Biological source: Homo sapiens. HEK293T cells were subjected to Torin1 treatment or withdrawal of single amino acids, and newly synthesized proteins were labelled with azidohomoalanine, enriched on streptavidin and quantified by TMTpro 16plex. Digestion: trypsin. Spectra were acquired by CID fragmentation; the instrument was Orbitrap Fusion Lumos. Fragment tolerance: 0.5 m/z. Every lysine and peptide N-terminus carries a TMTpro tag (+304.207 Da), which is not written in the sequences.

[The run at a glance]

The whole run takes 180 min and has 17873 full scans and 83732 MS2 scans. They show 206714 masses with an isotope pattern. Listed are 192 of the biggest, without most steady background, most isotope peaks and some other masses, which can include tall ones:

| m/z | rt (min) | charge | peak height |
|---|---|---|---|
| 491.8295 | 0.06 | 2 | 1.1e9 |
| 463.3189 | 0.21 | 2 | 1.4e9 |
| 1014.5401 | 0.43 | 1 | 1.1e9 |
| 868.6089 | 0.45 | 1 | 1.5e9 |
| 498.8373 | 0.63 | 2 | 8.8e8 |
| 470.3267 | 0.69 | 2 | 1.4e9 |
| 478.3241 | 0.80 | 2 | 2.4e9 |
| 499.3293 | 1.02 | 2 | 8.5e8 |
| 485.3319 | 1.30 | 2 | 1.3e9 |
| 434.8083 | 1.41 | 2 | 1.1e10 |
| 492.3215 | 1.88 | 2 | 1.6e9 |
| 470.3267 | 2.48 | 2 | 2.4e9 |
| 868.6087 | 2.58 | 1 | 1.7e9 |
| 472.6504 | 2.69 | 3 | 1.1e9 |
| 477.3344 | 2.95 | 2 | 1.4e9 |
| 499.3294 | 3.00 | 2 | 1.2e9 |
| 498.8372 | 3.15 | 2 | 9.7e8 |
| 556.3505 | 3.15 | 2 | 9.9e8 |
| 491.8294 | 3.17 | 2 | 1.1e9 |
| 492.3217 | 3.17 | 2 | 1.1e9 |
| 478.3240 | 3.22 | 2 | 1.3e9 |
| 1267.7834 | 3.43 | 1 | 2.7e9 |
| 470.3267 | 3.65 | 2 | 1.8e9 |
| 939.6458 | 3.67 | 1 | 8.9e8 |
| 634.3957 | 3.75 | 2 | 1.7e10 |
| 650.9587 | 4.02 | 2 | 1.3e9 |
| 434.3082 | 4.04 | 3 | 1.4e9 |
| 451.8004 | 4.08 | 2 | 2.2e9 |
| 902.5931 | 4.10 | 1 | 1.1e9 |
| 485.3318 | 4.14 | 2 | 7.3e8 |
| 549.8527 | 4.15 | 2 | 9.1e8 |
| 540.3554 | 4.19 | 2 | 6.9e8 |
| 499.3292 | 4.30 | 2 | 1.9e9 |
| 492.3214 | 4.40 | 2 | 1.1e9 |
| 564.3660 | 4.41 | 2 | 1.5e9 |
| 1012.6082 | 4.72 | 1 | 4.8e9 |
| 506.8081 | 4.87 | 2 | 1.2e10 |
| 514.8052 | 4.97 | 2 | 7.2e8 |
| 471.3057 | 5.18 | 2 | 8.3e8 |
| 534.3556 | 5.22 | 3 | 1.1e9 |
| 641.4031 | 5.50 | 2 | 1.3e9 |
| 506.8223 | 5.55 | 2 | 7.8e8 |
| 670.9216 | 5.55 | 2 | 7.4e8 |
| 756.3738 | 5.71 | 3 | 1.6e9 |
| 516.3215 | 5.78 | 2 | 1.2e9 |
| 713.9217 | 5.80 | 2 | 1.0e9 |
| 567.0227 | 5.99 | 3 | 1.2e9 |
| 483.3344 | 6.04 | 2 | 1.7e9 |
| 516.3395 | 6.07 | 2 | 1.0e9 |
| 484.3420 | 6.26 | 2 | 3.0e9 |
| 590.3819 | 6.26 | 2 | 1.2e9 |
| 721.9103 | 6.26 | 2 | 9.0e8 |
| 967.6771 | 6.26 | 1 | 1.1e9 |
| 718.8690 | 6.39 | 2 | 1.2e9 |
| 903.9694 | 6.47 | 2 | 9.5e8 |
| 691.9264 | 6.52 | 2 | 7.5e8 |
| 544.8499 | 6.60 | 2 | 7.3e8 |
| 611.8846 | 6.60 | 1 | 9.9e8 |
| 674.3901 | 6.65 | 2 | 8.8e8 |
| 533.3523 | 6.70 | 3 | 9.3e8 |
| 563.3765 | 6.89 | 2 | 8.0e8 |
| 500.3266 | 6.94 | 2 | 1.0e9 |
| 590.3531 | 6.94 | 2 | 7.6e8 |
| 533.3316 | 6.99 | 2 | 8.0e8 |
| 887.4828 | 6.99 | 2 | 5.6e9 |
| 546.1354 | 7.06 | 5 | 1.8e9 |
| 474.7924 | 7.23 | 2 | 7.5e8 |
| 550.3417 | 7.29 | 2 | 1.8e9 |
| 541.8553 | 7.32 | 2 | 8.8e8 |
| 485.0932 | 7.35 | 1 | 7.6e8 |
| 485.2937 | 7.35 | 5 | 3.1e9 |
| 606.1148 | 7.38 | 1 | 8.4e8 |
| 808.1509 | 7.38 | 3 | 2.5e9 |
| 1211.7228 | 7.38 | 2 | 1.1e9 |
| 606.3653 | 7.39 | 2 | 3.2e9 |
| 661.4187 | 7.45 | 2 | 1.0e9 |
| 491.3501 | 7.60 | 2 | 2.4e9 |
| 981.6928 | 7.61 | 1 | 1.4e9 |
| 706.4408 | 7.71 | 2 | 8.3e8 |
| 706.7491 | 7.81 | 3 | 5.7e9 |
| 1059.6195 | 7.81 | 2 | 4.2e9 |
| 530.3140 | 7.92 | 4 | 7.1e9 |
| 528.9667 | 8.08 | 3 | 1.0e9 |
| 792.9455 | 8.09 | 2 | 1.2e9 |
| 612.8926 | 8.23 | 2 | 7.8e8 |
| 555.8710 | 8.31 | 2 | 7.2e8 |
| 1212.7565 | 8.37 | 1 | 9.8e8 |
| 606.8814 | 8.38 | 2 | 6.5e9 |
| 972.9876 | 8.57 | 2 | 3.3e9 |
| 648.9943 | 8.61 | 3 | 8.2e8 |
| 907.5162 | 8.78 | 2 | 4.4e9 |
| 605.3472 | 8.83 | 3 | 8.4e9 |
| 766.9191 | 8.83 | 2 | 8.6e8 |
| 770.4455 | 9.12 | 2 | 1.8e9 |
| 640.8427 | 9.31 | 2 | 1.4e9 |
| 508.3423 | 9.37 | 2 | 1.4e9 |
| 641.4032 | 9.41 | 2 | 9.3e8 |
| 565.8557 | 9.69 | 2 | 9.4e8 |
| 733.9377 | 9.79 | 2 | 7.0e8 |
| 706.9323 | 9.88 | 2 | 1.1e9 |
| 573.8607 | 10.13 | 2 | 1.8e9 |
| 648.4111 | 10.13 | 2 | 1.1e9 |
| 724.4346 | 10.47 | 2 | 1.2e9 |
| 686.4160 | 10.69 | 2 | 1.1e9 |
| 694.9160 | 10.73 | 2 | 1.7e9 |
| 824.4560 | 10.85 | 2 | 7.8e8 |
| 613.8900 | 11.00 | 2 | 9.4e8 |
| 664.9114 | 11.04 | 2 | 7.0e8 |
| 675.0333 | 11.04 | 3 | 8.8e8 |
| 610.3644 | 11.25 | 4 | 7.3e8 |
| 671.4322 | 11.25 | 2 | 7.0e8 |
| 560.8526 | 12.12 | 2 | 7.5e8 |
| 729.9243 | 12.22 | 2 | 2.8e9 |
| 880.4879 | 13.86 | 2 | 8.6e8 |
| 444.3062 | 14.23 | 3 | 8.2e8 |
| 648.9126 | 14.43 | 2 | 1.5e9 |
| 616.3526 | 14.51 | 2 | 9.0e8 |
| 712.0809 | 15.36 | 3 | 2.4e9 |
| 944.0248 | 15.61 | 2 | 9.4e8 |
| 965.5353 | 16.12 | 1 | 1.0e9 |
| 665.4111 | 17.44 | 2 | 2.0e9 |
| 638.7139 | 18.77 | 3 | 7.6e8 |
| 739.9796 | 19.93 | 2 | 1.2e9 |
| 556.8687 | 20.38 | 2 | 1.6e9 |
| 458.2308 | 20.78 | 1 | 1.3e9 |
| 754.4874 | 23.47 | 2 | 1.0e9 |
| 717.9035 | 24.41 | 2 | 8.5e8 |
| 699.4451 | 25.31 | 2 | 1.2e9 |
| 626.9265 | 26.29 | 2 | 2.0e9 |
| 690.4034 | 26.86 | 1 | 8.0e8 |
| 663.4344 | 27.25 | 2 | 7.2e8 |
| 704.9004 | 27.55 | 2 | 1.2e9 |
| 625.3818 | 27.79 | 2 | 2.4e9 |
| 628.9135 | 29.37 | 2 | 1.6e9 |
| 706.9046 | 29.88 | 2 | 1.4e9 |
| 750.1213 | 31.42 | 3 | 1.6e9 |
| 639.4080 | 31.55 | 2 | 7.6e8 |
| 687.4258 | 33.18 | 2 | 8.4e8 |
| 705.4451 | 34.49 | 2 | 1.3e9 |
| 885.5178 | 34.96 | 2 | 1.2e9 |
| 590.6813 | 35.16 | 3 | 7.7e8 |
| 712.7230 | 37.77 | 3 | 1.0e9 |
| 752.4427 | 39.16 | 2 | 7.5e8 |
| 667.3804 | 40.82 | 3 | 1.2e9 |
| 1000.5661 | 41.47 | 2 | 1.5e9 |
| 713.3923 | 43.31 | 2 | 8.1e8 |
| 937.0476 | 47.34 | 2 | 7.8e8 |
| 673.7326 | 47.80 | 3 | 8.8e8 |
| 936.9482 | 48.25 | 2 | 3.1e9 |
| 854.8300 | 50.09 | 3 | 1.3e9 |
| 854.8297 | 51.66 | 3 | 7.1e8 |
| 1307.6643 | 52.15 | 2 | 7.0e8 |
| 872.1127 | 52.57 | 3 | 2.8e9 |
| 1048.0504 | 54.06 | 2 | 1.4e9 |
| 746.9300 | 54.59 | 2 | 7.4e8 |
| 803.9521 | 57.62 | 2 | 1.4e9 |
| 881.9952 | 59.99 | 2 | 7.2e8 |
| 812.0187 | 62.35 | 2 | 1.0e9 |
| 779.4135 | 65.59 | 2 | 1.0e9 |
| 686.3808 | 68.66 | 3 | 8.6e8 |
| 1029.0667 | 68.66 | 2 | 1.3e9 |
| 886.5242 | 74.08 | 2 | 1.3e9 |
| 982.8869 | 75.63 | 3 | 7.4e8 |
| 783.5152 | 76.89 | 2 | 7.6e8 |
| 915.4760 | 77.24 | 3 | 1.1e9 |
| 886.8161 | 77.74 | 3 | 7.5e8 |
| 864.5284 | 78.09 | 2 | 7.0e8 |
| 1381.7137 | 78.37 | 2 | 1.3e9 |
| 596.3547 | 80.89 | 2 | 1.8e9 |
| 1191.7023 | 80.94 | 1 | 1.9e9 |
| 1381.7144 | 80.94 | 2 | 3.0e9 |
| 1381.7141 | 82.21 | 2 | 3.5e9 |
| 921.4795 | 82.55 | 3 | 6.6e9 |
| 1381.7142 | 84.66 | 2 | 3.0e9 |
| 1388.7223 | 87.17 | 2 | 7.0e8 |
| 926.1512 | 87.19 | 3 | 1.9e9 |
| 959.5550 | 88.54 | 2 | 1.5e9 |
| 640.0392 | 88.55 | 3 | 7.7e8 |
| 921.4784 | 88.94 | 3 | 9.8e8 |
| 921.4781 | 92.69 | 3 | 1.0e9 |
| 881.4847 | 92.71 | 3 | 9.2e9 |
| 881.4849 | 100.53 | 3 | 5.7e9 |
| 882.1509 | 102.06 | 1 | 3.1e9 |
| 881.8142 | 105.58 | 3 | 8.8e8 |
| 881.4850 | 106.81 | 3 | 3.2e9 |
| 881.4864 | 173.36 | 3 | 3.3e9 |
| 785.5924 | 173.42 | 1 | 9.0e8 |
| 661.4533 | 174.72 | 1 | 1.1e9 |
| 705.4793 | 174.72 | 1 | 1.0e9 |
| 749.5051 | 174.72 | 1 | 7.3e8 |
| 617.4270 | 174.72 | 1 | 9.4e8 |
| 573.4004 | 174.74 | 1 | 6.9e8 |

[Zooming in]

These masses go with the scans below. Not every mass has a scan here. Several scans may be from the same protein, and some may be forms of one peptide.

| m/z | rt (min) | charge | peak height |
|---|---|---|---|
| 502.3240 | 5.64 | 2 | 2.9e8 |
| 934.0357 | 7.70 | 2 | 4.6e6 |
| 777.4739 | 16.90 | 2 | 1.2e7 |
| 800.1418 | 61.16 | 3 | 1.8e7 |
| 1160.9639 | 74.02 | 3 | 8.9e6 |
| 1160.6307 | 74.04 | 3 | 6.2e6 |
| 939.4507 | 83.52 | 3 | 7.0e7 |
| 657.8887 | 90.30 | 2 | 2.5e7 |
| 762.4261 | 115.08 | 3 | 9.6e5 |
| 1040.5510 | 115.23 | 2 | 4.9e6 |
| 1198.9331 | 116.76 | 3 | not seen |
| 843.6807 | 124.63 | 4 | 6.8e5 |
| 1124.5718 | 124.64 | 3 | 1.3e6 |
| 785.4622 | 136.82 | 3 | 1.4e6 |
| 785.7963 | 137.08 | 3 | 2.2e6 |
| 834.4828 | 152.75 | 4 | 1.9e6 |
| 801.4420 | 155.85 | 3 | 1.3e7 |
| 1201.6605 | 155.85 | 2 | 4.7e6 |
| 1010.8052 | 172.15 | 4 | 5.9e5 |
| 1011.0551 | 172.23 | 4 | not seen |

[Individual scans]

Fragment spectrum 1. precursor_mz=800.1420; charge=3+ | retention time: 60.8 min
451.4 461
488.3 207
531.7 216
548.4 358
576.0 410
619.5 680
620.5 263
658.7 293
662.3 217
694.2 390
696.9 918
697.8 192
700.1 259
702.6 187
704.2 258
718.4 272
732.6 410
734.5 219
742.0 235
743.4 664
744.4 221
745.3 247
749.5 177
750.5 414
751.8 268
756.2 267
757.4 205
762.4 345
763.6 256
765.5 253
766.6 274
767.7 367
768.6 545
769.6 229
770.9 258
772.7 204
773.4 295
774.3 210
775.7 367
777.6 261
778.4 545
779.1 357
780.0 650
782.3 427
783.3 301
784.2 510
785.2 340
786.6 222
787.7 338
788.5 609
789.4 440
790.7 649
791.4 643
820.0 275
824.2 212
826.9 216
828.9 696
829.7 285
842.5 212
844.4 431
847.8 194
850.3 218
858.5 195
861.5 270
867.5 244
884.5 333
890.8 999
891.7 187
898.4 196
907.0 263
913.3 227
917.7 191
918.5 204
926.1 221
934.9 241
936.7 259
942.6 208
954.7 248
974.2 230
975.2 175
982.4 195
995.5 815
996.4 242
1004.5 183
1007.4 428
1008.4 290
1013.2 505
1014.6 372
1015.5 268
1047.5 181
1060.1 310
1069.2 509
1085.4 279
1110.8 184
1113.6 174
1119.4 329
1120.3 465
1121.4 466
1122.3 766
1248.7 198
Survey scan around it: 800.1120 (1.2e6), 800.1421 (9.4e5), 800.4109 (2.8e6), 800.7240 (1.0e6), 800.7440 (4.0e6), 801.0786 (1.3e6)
Interpretation: no confident match

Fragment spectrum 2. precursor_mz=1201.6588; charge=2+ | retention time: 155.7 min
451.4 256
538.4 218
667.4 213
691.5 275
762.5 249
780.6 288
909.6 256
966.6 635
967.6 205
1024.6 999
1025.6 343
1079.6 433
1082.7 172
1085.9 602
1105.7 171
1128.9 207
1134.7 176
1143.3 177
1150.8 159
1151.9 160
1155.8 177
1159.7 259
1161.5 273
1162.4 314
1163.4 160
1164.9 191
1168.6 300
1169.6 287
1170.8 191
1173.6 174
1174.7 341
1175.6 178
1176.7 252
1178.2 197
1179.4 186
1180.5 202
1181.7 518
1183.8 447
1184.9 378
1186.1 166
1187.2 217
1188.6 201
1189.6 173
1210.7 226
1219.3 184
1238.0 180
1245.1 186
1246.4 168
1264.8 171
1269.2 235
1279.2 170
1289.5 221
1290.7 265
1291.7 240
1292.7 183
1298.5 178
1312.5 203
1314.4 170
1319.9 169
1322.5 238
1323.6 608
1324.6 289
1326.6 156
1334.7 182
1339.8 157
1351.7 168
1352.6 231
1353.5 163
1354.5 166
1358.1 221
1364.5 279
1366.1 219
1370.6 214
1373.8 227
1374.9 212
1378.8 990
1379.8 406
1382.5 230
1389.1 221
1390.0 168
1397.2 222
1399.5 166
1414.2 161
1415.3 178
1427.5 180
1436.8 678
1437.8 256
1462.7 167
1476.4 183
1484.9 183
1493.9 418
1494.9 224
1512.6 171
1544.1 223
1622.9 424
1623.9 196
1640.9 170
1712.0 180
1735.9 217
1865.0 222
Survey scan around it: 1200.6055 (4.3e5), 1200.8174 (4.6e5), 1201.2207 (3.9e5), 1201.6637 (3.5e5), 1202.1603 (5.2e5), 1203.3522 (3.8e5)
Interpretation: LSGEAFDWLLGEIESK
Estimated confidence: almost certain, 99%
Marked peaks:
* 451.4 = y1+
* 538.4 = y2+
* 667.4 = y3+
* 780.6 = y4+
* 966.6 = y6+
* 1079.6 = y7+
* 1378.8 = y9+
* 1493.9 = y10+
* 1640.9 = y11+
* 1712.0 = y12+
* 691.5 = b4+
* 1024.6 = b7+
* 1210.7 = b8+
* 1323.6 = b9+
* 1436.8 = b10+
* 1622.9 = b12+
* 1735.9 = b13+
* 1865.0 = b14+
* 762.5 = b5+ or y4-H2O+
* 909.6 = y5+ or b6+
* 967.6 = y6+ 13C
* 1025.6 = b7+ 13C
* 1324.6 = b9+ 13C
* 1379.8 = y9+ 13C
* 1437.8 = b10+ 13C
* 1494.9 = y10+ 13C

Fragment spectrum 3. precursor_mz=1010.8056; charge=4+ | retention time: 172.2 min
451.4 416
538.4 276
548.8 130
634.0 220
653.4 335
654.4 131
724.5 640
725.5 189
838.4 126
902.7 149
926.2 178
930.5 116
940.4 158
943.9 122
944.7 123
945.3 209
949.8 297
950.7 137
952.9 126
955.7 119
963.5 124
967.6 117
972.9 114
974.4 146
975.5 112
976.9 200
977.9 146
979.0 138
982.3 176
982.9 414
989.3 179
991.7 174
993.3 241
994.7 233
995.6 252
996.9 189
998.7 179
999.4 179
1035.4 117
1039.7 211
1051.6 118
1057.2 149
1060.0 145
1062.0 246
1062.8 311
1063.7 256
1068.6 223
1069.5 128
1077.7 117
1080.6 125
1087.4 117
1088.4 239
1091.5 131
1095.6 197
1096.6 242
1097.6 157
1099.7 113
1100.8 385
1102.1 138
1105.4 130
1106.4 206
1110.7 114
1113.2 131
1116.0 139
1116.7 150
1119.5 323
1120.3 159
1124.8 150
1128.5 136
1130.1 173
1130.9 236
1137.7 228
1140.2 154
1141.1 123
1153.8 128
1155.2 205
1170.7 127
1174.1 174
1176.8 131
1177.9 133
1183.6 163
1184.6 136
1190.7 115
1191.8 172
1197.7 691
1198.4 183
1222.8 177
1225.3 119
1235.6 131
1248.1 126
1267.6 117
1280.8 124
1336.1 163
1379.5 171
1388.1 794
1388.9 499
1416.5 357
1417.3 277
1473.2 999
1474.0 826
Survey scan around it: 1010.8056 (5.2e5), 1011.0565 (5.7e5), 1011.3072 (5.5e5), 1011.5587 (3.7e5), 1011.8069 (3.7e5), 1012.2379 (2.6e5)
Interpretation: LFYSNIQTVINNWLLIEGHTIGIGDSIADSK
Estimated confidence: almost certain, 99%
Marked peaks:
* 451.4 = y1+
* 538.4 = y2+
* 653.4 = y3+
* 724.5 = y4+
* 1039.7 = y7+
* 1096.6 = y8+
* 902.7 = y15++
* 1336.1 = y22++
* 1170.7 = b7+
* 1062.8 = b15++
* 1119.5 = b16++
* 1280.8 = b19++
* 1388.1 = b21++
* 1416.5 = b22++
* 1473.2 = b23++
* 654.4 = y3+ 13C
* 725.5 = y4+ 13C
* 1097.6 = y8+ 13C

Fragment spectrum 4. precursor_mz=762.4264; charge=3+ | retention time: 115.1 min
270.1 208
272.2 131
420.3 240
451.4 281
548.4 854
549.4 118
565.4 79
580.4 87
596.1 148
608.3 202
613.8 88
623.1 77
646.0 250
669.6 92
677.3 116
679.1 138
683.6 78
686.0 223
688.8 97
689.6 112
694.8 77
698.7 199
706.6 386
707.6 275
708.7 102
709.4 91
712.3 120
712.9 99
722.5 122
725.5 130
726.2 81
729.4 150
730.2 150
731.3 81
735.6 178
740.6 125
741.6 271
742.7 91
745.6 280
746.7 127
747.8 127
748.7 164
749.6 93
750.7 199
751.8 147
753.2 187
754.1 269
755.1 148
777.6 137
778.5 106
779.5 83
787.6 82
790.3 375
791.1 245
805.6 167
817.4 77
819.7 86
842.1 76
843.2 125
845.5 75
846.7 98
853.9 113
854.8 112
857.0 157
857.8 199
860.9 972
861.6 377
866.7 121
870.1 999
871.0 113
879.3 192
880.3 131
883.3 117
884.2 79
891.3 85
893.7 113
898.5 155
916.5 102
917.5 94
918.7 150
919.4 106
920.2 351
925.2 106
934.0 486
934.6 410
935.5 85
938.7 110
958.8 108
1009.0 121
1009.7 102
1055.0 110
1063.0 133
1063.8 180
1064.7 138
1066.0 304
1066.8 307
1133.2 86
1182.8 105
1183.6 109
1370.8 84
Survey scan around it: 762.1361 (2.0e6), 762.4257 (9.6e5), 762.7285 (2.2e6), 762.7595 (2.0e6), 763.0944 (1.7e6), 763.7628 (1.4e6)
Interpretation: ISMAMQEGAASLSRPK
Estimated confidence: about even, 60%
Marked peaks:
* 451.4 = y1+
* 548.4 = y2+
* 596.1 = y9++
* 790.3 = y12++
* 891.3 = y14++
* 934.6 = y15++
* 549.4 = y2+ 13C

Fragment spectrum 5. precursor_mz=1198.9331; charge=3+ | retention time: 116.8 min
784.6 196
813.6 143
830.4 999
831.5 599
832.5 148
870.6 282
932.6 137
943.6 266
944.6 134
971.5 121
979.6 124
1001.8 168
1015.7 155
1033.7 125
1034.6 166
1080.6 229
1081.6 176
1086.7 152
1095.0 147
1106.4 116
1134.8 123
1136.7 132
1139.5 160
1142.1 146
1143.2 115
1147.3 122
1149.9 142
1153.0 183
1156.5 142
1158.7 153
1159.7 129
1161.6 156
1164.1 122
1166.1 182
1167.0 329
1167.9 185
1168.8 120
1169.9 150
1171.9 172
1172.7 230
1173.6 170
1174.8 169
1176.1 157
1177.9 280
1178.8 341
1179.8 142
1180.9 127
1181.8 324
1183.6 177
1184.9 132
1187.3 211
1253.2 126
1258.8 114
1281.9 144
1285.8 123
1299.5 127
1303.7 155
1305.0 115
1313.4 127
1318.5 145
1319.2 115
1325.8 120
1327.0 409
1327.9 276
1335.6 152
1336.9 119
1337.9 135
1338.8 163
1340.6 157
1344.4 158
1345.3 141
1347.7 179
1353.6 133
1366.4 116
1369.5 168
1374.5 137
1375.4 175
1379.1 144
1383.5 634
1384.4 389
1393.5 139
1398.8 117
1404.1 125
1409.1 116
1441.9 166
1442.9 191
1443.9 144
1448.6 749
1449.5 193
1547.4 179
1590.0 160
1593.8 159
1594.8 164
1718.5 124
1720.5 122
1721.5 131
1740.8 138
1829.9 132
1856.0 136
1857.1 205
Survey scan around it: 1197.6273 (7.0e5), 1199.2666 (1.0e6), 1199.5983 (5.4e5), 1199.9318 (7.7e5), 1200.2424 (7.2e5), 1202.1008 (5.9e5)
Interpretation: LNLSVTTPYNADFDGDEMNLHLPQSLETR
Estimated confidence: highly likely, 90%
Marked peaks:
* 830.4 = y7+
* 943.6 = y8+
* 1080.6 = y9+
* 870.6 = y15++
* 1001.8 = y17++
* 1281.9 = y22++
* 932.6 = b6+
* 1033.7 = b7+
* 1593.8 = b12+
* 1740.8 = b13+
* 1856.0 = b14+
* 1327.0 = b21++
* 1383.5 = b22++
* 944.6 = y8+ 13C
* 1081.6 = y9+ 13C
* 1594.8 = b12+ 13C

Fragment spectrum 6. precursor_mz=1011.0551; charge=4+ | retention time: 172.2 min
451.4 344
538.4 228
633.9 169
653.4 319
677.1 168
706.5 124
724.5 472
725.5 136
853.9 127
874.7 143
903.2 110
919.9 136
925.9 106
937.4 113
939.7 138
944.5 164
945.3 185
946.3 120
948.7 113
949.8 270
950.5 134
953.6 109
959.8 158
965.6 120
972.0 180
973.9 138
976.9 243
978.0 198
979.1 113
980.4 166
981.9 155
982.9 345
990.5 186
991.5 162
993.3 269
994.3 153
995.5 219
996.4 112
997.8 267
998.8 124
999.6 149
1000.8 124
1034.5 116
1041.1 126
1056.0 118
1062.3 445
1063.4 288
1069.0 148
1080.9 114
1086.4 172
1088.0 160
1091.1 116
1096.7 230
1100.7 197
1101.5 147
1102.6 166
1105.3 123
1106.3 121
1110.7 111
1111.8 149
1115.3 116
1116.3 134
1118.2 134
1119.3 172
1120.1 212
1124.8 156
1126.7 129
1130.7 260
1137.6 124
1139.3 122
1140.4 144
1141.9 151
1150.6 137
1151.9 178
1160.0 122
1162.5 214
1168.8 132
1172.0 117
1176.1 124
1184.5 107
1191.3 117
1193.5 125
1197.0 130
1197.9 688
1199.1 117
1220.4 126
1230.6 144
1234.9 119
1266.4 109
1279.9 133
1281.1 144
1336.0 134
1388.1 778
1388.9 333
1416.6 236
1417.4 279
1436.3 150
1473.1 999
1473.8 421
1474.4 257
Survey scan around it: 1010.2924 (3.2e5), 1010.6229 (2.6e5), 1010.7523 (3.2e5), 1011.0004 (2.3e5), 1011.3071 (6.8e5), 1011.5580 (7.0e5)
Interpretation: LFYSNIQTVIN[Deamidated]NWLLIEGHTIGIGDSIADSK
Estimated confidence: less likely, 20%
Competing matches: LFYSNIQTVINN[Deamidated]WLLIEGHTIGIGDSIADSK [less likely, 15%]; LFYSNIQTVINNWLLIEGHTIGIGDSIADSK with an M+1 precursor [less likely, 15%]; LFYSN[Deamidated]IQTVINNWLLIEGHTIGIGDSIADSK [less likely, 10%]
Marked peaks for the first candidate:
* 451.4 = y1+
* 538.4 = y2+
* 653.4 = y3+
* 724.5 = y4+
* 1096.7 = y8+
* 1279.9 = y21++
* 1436.3 = y24++
* 1388.1 = b21++
* 1473.1 = b23++
* 706.5 = y4-H2O+
* 725.5 = y4+ 13C

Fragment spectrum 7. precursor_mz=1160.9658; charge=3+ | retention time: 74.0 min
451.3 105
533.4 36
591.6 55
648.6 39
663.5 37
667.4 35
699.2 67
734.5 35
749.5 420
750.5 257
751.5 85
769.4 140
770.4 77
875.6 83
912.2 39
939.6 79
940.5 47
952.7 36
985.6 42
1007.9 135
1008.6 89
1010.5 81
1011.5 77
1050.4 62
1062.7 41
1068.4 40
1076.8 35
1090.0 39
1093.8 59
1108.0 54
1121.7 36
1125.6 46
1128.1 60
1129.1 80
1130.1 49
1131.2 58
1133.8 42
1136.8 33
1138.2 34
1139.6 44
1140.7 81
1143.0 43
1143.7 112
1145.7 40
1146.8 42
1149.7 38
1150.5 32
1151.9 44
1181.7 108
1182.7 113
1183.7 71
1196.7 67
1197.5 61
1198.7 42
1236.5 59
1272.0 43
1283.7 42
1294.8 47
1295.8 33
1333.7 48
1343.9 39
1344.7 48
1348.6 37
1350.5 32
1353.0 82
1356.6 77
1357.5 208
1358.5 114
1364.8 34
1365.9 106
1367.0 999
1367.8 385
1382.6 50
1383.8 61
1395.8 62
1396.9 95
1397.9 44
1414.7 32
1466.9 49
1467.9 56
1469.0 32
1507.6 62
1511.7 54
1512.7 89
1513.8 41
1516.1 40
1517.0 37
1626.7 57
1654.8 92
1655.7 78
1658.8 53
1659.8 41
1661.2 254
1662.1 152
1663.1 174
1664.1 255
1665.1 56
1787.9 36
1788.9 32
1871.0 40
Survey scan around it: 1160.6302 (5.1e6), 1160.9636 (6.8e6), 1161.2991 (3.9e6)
Interpretation: YGEDGLAGESVEFQ[Deamidated]NLATLKPSNK
Estimated confidence: more likely than not, 65%
Competing matches: YGEDGLAGESVEFQN[Deamidated]LATLKPSNK [less likely, 15%]; YGEDGLAGESVEFQNLATLKPSN[Deamidated]K [less likely, 10%]
These differ only in where the modification sits.
Marked peaks for the first candidate:
* 451.3 = y1+
* 749.5 = y4+
* 1181.7 = y5+
* 1294.8 = y6+
* 1395.8 = y7+
* 1466.9 = y8+
* 985.6 = y12++
* 769.4 = b4+
* 939.6 = b6+
* 1010.5 = b7+
* 1196.7 = b9+
* 1283.7 = b10+
* 1382.6 = b11+
* 1511.7 = b12+
* 1658.8 = b13+
* 1787.9 = b14+
* 1007.9 = b16++
* 1367.0 = b20++
* 1364.8 = b11-H2O+
* 750.5 = y4+ 13C
* 770.4 = b4+ 13C
* 940.5 = b6+ 13C
* 1197.5 = b9+ 13C
* 1295.8 = y6+ 13C
* 1659.8 = b13+ 13C
* 1788.9 = b14+ 13C

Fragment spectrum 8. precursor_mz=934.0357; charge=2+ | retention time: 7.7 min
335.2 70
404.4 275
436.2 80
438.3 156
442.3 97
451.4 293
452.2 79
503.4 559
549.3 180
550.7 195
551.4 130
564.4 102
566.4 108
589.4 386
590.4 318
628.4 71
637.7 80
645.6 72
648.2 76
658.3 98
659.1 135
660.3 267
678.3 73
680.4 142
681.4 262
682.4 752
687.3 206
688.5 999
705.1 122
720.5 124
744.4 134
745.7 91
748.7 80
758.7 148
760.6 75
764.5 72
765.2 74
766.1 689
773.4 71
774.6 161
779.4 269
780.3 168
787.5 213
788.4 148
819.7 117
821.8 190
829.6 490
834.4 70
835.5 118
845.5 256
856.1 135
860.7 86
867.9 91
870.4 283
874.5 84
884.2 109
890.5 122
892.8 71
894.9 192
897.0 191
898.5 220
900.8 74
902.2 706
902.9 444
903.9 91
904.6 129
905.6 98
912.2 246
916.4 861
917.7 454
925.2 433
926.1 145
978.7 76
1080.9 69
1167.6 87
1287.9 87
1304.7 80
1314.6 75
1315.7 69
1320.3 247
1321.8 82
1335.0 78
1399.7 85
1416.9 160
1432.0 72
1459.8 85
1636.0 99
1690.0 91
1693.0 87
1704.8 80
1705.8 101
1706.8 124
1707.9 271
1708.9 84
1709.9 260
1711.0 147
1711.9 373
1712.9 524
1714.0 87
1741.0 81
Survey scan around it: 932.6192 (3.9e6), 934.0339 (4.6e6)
Interpretation: no reliable match

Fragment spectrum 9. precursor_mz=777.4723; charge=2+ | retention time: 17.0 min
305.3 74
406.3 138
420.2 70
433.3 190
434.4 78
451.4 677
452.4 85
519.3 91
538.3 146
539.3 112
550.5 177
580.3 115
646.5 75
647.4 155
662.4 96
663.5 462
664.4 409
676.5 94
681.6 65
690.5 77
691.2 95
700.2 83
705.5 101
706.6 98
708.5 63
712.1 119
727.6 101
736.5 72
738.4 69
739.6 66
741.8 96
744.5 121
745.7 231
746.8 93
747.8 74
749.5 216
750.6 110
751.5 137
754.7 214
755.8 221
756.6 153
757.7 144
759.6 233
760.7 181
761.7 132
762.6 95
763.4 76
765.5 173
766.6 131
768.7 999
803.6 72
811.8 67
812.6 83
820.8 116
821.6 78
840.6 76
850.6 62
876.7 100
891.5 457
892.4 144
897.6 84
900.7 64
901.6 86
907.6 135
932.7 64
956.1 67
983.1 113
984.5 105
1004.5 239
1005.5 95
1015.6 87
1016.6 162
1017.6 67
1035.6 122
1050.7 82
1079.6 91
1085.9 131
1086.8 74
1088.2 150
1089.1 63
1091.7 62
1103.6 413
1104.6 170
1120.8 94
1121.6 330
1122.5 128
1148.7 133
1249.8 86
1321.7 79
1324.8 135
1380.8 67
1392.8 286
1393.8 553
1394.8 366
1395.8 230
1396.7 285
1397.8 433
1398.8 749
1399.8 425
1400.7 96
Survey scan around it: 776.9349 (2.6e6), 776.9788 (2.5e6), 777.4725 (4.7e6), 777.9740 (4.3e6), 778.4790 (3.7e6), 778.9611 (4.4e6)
Interpretation: TLQEDLVK
Estimated confidence: almost certain, 98%
Marked peaks:
* 451.4 = y1+
* 550.5 = y2+
* 663.5 = y3+
* 907.6 = y5+
* 1035.6 = y6+
* 1148.7 = y7+
* 406.3 = b1+
* 519.3 = b2+
* 647.4 = b3+
* 891.5 = b5+
* 1004.5 = b6+
* 1103.6 = b7+
* 433.3 = y1-H2O+
* 646.5 = y3-NH3+
* 768.7 = precursor-H2O++
* 452.4 = y1+ 13C
* 892.4 = b5+ 13C
* 1005.5 = b6+ 13C
* 1104.6 = b7+ 13C

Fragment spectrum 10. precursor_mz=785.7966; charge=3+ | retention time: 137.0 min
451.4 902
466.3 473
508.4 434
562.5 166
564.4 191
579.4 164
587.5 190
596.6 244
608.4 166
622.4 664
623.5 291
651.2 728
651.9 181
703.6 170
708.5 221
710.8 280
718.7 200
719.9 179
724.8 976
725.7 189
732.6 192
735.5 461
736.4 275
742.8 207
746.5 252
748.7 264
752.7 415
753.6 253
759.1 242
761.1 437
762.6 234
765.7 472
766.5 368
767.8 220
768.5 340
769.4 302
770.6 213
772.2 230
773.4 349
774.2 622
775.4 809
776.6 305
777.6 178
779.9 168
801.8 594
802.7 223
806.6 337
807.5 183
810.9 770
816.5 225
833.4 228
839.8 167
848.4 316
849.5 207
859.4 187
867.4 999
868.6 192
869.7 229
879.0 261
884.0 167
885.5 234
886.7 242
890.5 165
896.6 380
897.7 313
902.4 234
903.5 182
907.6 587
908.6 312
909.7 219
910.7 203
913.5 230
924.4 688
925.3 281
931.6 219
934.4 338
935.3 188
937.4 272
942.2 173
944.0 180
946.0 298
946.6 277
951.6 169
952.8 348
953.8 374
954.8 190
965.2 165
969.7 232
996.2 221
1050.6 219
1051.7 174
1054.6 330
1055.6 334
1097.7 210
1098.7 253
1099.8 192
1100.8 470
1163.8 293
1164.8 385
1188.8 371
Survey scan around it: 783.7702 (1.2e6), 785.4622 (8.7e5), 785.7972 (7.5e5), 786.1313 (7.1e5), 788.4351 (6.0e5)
Interpretation: LAGLEYVLHFTALNGK with an M+1 precursor
Estimated confidence: highly likely, 95%
Marked peaks:
* 451.4 = y1+
* 508.4 = y2+
* 622.4 = y3+
* 735.5 = y4+
* 806.6 = y5+
* 907.6 = y6+
* 1054.6 = y7+
* 596.6 = y8++
* 848.4 = y12++
* 951.6 = b6+
* 1050.6 = b7+
* 1163.8 = b8+
* 651.2 = b9++
* 724.8 = b10++
* 952.8 = b15++
* 623.5 = y3+ 13C
* 736.4 = y4+ 13C
* 807.5 = y5+ 13C
* 908.6 = y6+ 13C
* 1051.7 = b7+ 13C

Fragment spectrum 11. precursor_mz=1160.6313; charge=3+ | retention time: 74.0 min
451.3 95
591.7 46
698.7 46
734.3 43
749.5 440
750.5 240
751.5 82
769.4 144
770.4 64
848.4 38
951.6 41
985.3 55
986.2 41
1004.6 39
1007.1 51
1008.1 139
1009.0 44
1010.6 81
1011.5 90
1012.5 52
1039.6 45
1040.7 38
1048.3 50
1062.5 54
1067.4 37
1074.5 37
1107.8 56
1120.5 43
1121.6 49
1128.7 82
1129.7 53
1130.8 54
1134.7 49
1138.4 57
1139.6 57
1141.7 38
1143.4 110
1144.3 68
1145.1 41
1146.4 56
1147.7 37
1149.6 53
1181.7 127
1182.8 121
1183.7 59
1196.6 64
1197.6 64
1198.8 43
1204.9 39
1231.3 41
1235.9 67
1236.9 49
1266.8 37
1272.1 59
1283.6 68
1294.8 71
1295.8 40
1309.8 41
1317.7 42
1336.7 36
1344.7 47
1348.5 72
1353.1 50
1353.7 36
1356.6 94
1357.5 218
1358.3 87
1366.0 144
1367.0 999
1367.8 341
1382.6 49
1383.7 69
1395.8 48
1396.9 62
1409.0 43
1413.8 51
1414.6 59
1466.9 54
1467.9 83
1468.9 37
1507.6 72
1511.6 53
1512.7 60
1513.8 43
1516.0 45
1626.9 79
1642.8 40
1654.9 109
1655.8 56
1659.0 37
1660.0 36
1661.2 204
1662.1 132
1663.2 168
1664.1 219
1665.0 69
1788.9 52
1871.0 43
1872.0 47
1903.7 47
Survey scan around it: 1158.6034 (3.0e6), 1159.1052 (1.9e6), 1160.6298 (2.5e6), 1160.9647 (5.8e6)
Interpretation: YGEDGLAGESVEFQNLATLKPSNK
Estimated confidence: almost certain, 99%
Marked peaks:
* 451.3 = y1+
* 749.5 = y4+
* 1181.7 = y5+
* 1294.8 = y6+
* 1395.8 = y7+
* 1466.9 = y8+
* 985.3 = y12++
* 1235.9 = y17++
* 1356.6 = y20++
* 1413.8 = y21++
* 769.4 = b4+
* 1010.6 = b7+
* 1196.6 = b9+
* 1283.6 = b10+
* 1511.6 = b12+
* 1366.0 = b20++
* 1357.5 = b20-H2O++
* 750.5 = y4+ 13C
* 770.4 = b4+ 13C
* 1295.8 = y6+ 13C
* 1512.7 = b12+ 13C

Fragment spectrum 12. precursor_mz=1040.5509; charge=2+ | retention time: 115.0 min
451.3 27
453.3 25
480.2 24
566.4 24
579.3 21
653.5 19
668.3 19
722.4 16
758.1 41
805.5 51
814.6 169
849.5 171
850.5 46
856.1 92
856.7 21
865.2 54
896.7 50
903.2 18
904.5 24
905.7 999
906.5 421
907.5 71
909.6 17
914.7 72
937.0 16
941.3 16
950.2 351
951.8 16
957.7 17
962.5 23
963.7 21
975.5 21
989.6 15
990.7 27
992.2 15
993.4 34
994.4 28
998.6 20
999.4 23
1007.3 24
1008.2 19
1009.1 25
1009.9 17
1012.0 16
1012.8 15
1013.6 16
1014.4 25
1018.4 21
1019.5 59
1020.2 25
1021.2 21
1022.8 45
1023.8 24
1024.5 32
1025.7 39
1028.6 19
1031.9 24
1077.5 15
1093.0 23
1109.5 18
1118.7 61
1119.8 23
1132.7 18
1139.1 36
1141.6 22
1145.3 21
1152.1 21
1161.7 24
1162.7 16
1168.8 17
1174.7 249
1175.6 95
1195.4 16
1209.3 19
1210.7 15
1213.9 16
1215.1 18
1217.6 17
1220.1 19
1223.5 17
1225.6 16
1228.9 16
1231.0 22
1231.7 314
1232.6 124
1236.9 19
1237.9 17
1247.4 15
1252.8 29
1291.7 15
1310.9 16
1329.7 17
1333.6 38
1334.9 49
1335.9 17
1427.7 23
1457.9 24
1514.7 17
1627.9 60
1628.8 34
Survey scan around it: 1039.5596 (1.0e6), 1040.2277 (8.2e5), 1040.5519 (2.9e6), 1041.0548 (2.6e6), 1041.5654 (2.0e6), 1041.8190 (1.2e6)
Interpretation: NFSGPVPDLPEGITVAY
Estimated confidence: almost certain, 99%
Marked peaks:
* 453.3 = y4+
* 849.5 = y8+
* 962.5 = y9+
* 1174.7 = y11+
* 1427.7 = y14+
* 1118.7 = b8+
* 1231.7 = b9+
* 1457.9 = b11+
* 1627.9 = b13+
* 850.5 = y8+ 13C
* 1119.8 = b8+ 13C
* 1175.6 = y11+ 13C
* 1232.6 = b9+ 13C
* 1628.8 = b13+ 13C

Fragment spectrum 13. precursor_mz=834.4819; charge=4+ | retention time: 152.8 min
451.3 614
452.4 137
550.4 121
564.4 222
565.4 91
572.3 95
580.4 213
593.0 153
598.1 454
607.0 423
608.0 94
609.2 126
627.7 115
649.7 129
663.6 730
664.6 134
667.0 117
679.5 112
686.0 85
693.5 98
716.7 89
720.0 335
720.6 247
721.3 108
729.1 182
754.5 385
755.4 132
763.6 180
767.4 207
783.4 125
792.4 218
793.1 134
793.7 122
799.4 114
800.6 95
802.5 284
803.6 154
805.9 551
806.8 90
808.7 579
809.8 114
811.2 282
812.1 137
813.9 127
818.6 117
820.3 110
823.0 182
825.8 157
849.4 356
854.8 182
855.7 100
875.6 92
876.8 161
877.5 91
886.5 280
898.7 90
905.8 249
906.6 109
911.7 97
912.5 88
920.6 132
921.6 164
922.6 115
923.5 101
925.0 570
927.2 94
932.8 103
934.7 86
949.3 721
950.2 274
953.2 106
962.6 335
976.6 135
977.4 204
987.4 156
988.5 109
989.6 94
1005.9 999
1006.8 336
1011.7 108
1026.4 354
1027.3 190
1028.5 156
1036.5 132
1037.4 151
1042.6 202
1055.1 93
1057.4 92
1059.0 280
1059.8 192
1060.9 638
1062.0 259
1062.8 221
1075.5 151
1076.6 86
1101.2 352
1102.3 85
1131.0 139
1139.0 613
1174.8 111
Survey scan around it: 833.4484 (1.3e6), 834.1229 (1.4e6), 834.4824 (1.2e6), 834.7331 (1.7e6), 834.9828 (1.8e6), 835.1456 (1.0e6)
Interpretation: QQQEGLSHLISIIKDDLEDIK
Estimated confidence: almost certain, 99%
Marked peaks:
* 451.3 = y1+
* 564.4 = y2+
* 679.5 = y3+
* 808.7 = y4+
* 921.6 = y5+
* 1036.5 = y6+
* 905.8 = y10++
* 949.3 = y11++
* 1005.9 = y12++
* 818.6 = b4+
* 1075.5 = b7+
* 607.0 = b8++
* 663.6 = b9++
* 720.0 = b10++
* 763.6 = b11++
* 876.8 = b13++
* 754.5 = y14+++ or b11-H2O++
* 452.4 = y1+ 13C
* 565.4 = y2+ 13C
* 809.8 = y4+ 13C
* 922.6 = y5+ 13C
* 1076.6 = b7+ 13C

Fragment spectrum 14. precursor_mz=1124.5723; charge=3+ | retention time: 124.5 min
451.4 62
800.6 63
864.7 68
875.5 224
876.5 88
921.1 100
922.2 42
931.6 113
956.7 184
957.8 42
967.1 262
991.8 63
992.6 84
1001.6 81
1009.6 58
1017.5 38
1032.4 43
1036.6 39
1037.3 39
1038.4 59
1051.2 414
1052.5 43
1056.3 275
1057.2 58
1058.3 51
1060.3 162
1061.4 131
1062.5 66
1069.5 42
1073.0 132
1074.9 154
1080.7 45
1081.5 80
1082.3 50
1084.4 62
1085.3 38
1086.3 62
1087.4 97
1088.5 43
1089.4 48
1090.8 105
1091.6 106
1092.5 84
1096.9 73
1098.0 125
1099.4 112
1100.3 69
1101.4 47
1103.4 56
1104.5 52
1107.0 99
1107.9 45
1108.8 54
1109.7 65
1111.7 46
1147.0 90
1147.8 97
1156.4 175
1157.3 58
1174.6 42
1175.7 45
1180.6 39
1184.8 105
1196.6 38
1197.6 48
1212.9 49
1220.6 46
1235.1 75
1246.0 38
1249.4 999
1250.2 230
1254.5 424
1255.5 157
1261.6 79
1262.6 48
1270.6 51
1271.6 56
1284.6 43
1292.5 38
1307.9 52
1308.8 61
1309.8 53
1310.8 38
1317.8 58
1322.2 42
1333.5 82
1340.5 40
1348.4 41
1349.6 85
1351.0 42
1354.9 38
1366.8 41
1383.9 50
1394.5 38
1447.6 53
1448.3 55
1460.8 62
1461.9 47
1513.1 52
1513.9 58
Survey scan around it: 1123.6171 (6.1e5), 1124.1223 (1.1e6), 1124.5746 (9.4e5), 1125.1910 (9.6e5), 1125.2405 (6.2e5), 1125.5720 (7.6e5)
Interpretation: FNQAIAHPGEMVGALAAQSLGEPATQMTLN
Estimated confidence: almost certain, 99%
Marked peaks:
* 875.5 = y8+
* 1174.6 = y11+
* 1261.6 = y12+
* 921.1 = b15++
* 956.7 = b16++
* 1056.3 = b18++
* 1099.4 = b19++
* 1184.8 = b21++
* 1249.4 = b22++
* 1333.5 = b24++
* 931.6 = b6-H2O+
* 1090.8 = b19-H2O++
* 1147.0 = b20-H2O++
* 1156.4 = b20++ or y11-H2O+
* 876.5 = y8+ 13C
* 1262.6 = y12+ 13C

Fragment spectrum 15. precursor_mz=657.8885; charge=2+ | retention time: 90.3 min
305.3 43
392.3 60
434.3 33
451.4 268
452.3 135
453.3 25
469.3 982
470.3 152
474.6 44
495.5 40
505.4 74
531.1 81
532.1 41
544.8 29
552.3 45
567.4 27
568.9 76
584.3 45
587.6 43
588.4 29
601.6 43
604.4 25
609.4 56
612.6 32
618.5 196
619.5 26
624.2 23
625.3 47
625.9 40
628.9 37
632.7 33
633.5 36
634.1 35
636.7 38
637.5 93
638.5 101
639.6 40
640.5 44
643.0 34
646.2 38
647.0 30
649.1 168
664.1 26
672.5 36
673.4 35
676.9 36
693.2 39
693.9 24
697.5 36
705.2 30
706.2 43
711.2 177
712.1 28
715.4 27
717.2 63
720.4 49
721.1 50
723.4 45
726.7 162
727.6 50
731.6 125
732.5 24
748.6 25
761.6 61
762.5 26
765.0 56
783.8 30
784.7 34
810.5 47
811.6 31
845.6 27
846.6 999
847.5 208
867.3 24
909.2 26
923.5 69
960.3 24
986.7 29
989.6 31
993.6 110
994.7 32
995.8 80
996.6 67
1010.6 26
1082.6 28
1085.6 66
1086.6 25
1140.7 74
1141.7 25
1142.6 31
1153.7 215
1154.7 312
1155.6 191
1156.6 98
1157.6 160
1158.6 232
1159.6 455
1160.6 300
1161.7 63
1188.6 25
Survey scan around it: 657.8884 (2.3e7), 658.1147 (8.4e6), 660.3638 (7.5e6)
Interpretation: SLLIDFFR
Estimated confidence: almost certain, 99%
Marked peaks:
* 469.3 = y3+
* 584.3 = y4+
* 697.5 = y5+
* 810.5 = y6+
* 923.5 = y7+
* 392.3 = b1+
* 505.4 = b2+
* 618.5 = b3+
* 731.6 = b4+
* 846.6 = b5+
* 993.6 = b6+
* 1140.7 = b7+
* 305.3 = y2-NH3+
* 451.4 = y3-H2O+
* 649.1 = precursor-H2O++
* 470.3 = y3+ 13C
* 619.5 = b3+ 13C
* 732.5 = b4+ 13C
* 811.6 = y6+ 13C
* 847.5 = b5+ 13C
* 994.7 = b6+ 13C
* 1141.7 = b7+ 13C

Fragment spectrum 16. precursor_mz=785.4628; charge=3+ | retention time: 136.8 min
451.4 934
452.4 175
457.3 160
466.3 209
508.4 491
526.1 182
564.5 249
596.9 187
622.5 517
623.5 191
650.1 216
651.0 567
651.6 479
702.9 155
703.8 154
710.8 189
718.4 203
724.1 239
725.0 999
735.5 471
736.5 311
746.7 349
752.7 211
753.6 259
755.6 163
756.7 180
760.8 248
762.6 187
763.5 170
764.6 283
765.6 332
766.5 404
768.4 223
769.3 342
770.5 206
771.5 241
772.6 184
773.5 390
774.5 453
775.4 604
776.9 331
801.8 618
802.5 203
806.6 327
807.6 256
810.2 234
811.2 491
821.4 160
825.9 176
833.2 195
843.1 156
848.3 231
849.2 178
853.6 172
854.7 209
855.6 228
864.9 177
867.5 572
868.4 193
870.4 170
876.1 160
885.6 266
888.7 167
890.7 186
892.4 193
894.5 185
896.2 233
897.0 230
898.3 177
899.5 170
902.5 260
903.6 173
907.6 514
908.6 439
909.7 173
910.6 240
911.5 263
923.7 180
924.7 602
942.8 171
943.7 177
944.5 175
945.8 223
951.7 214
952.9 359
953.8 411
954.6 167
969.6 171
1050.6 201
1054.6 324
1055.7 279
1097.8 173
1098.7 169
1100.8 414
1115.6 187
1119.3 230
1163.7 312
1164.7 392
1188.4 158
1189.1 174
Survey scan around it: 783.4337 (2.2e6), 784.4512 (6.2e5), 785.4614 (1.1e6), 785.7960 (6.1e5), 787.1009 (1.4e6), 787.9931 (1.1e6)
Interpretation: LAGLEYVLHFTALNGK
Estimated confidence: almost certain, 99%
Marked peaks:
* 451.4 = y1+
* 508.4 = y2+
* 622.5 = y3+
* 735.5 = y4+
* 806.6 = y5+
* 907.6 = y6+
* 1054.6 = y7+
* 951.7 = b6+
* 1163.7 = b8+
* 651.0 = b9++
* 867.5 = b13++
* 952.9 = b15++
* 452.4 = y1+ 13C
* 623.5 = y3+ 13C

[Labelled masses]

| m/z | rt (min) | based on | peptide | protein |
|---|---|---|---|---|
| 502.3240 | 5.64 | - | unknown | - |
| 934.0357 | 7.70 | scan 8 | unknown | - |
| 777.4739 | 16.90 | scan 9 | TLQEDLVK | POLR2A |
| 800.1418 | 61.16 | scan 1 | unknown | - |
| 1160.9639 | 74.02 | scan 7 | YGEDGLAGESVEFQ[Deamidated]NLATLKPSNK (site uncertain) | POLR2A |
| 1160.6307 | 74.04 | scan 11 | YGEDGLAGESVEFQNLATLKPSNK | POLR2A |
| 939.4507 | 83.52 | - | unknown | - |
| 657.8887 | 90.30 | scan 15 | SLLIDFFR | RPF2 |
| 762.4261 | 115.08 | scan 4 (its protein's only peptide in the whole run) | ISMAMQEGAASLSRPK (uncertain) | ARHGAP32, if the peptide is right (rests on one peptide) |
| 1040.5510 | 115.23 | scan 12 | NFSGPVPDLPEGITVAY | UBA5 |
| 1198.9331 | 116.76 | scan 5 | LNLSVTTPYNADFDGDEMNLHLPQSLETR | POLR2A |
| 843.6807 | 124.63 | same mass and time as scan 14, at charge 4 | FNQAIAHPGEMVGALAAQSLGEPATQMTLN | POLR2A |
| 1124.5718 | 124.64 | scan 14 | FNQAIAHPGEMVGALAAQSLGEPATQMTLN | POLR2A |
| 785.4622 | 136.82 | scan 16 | LAGLEYVLHFTALNGK | RPF2 |
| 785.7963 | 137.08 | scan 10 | LAGLEYVLHFTALNGK with an M+1 precursor | RPF2 |
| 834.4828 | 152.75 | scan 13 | QQQEGLSHLISIIKDDLEDIK | NUP54 |
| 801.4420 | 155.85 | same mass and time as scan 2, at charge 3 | LSGEAFDWLLGEIESK | POLR2A |
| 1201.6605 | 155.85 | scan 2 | LSGEAFDWLLGEIESK | POLR2A |
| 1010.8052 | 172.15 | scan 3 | LFYSNIQTVINNWLLIEGHTIGIGDSIADSK | POLR2A |
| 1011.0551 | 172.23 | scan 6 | LFYSNIQTVIN[Deamidated]NWLLIEGHTIGIGDSIADSK (only a guess) | POLR2A, if the peptide is right |

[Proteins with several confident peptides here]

- Scans 2, 3, 5, 7, 9, 11 and 14: 6 peptides of DNA-directed RNA polymerase II subunit RPB1 (POLR2A, P24928). These scans cover residues 484-512, 667-697, 891-914, 933-940 and 1060-1105 of its 1970 residues. Scan 6 may belong here too.
- Scans 10, 15 and 16: 2 peptides of Ribosome production factor 2 homolog (RPF2, Q9H7B2). These scans cover residues 161-168 and 177-192 of its 306 residues.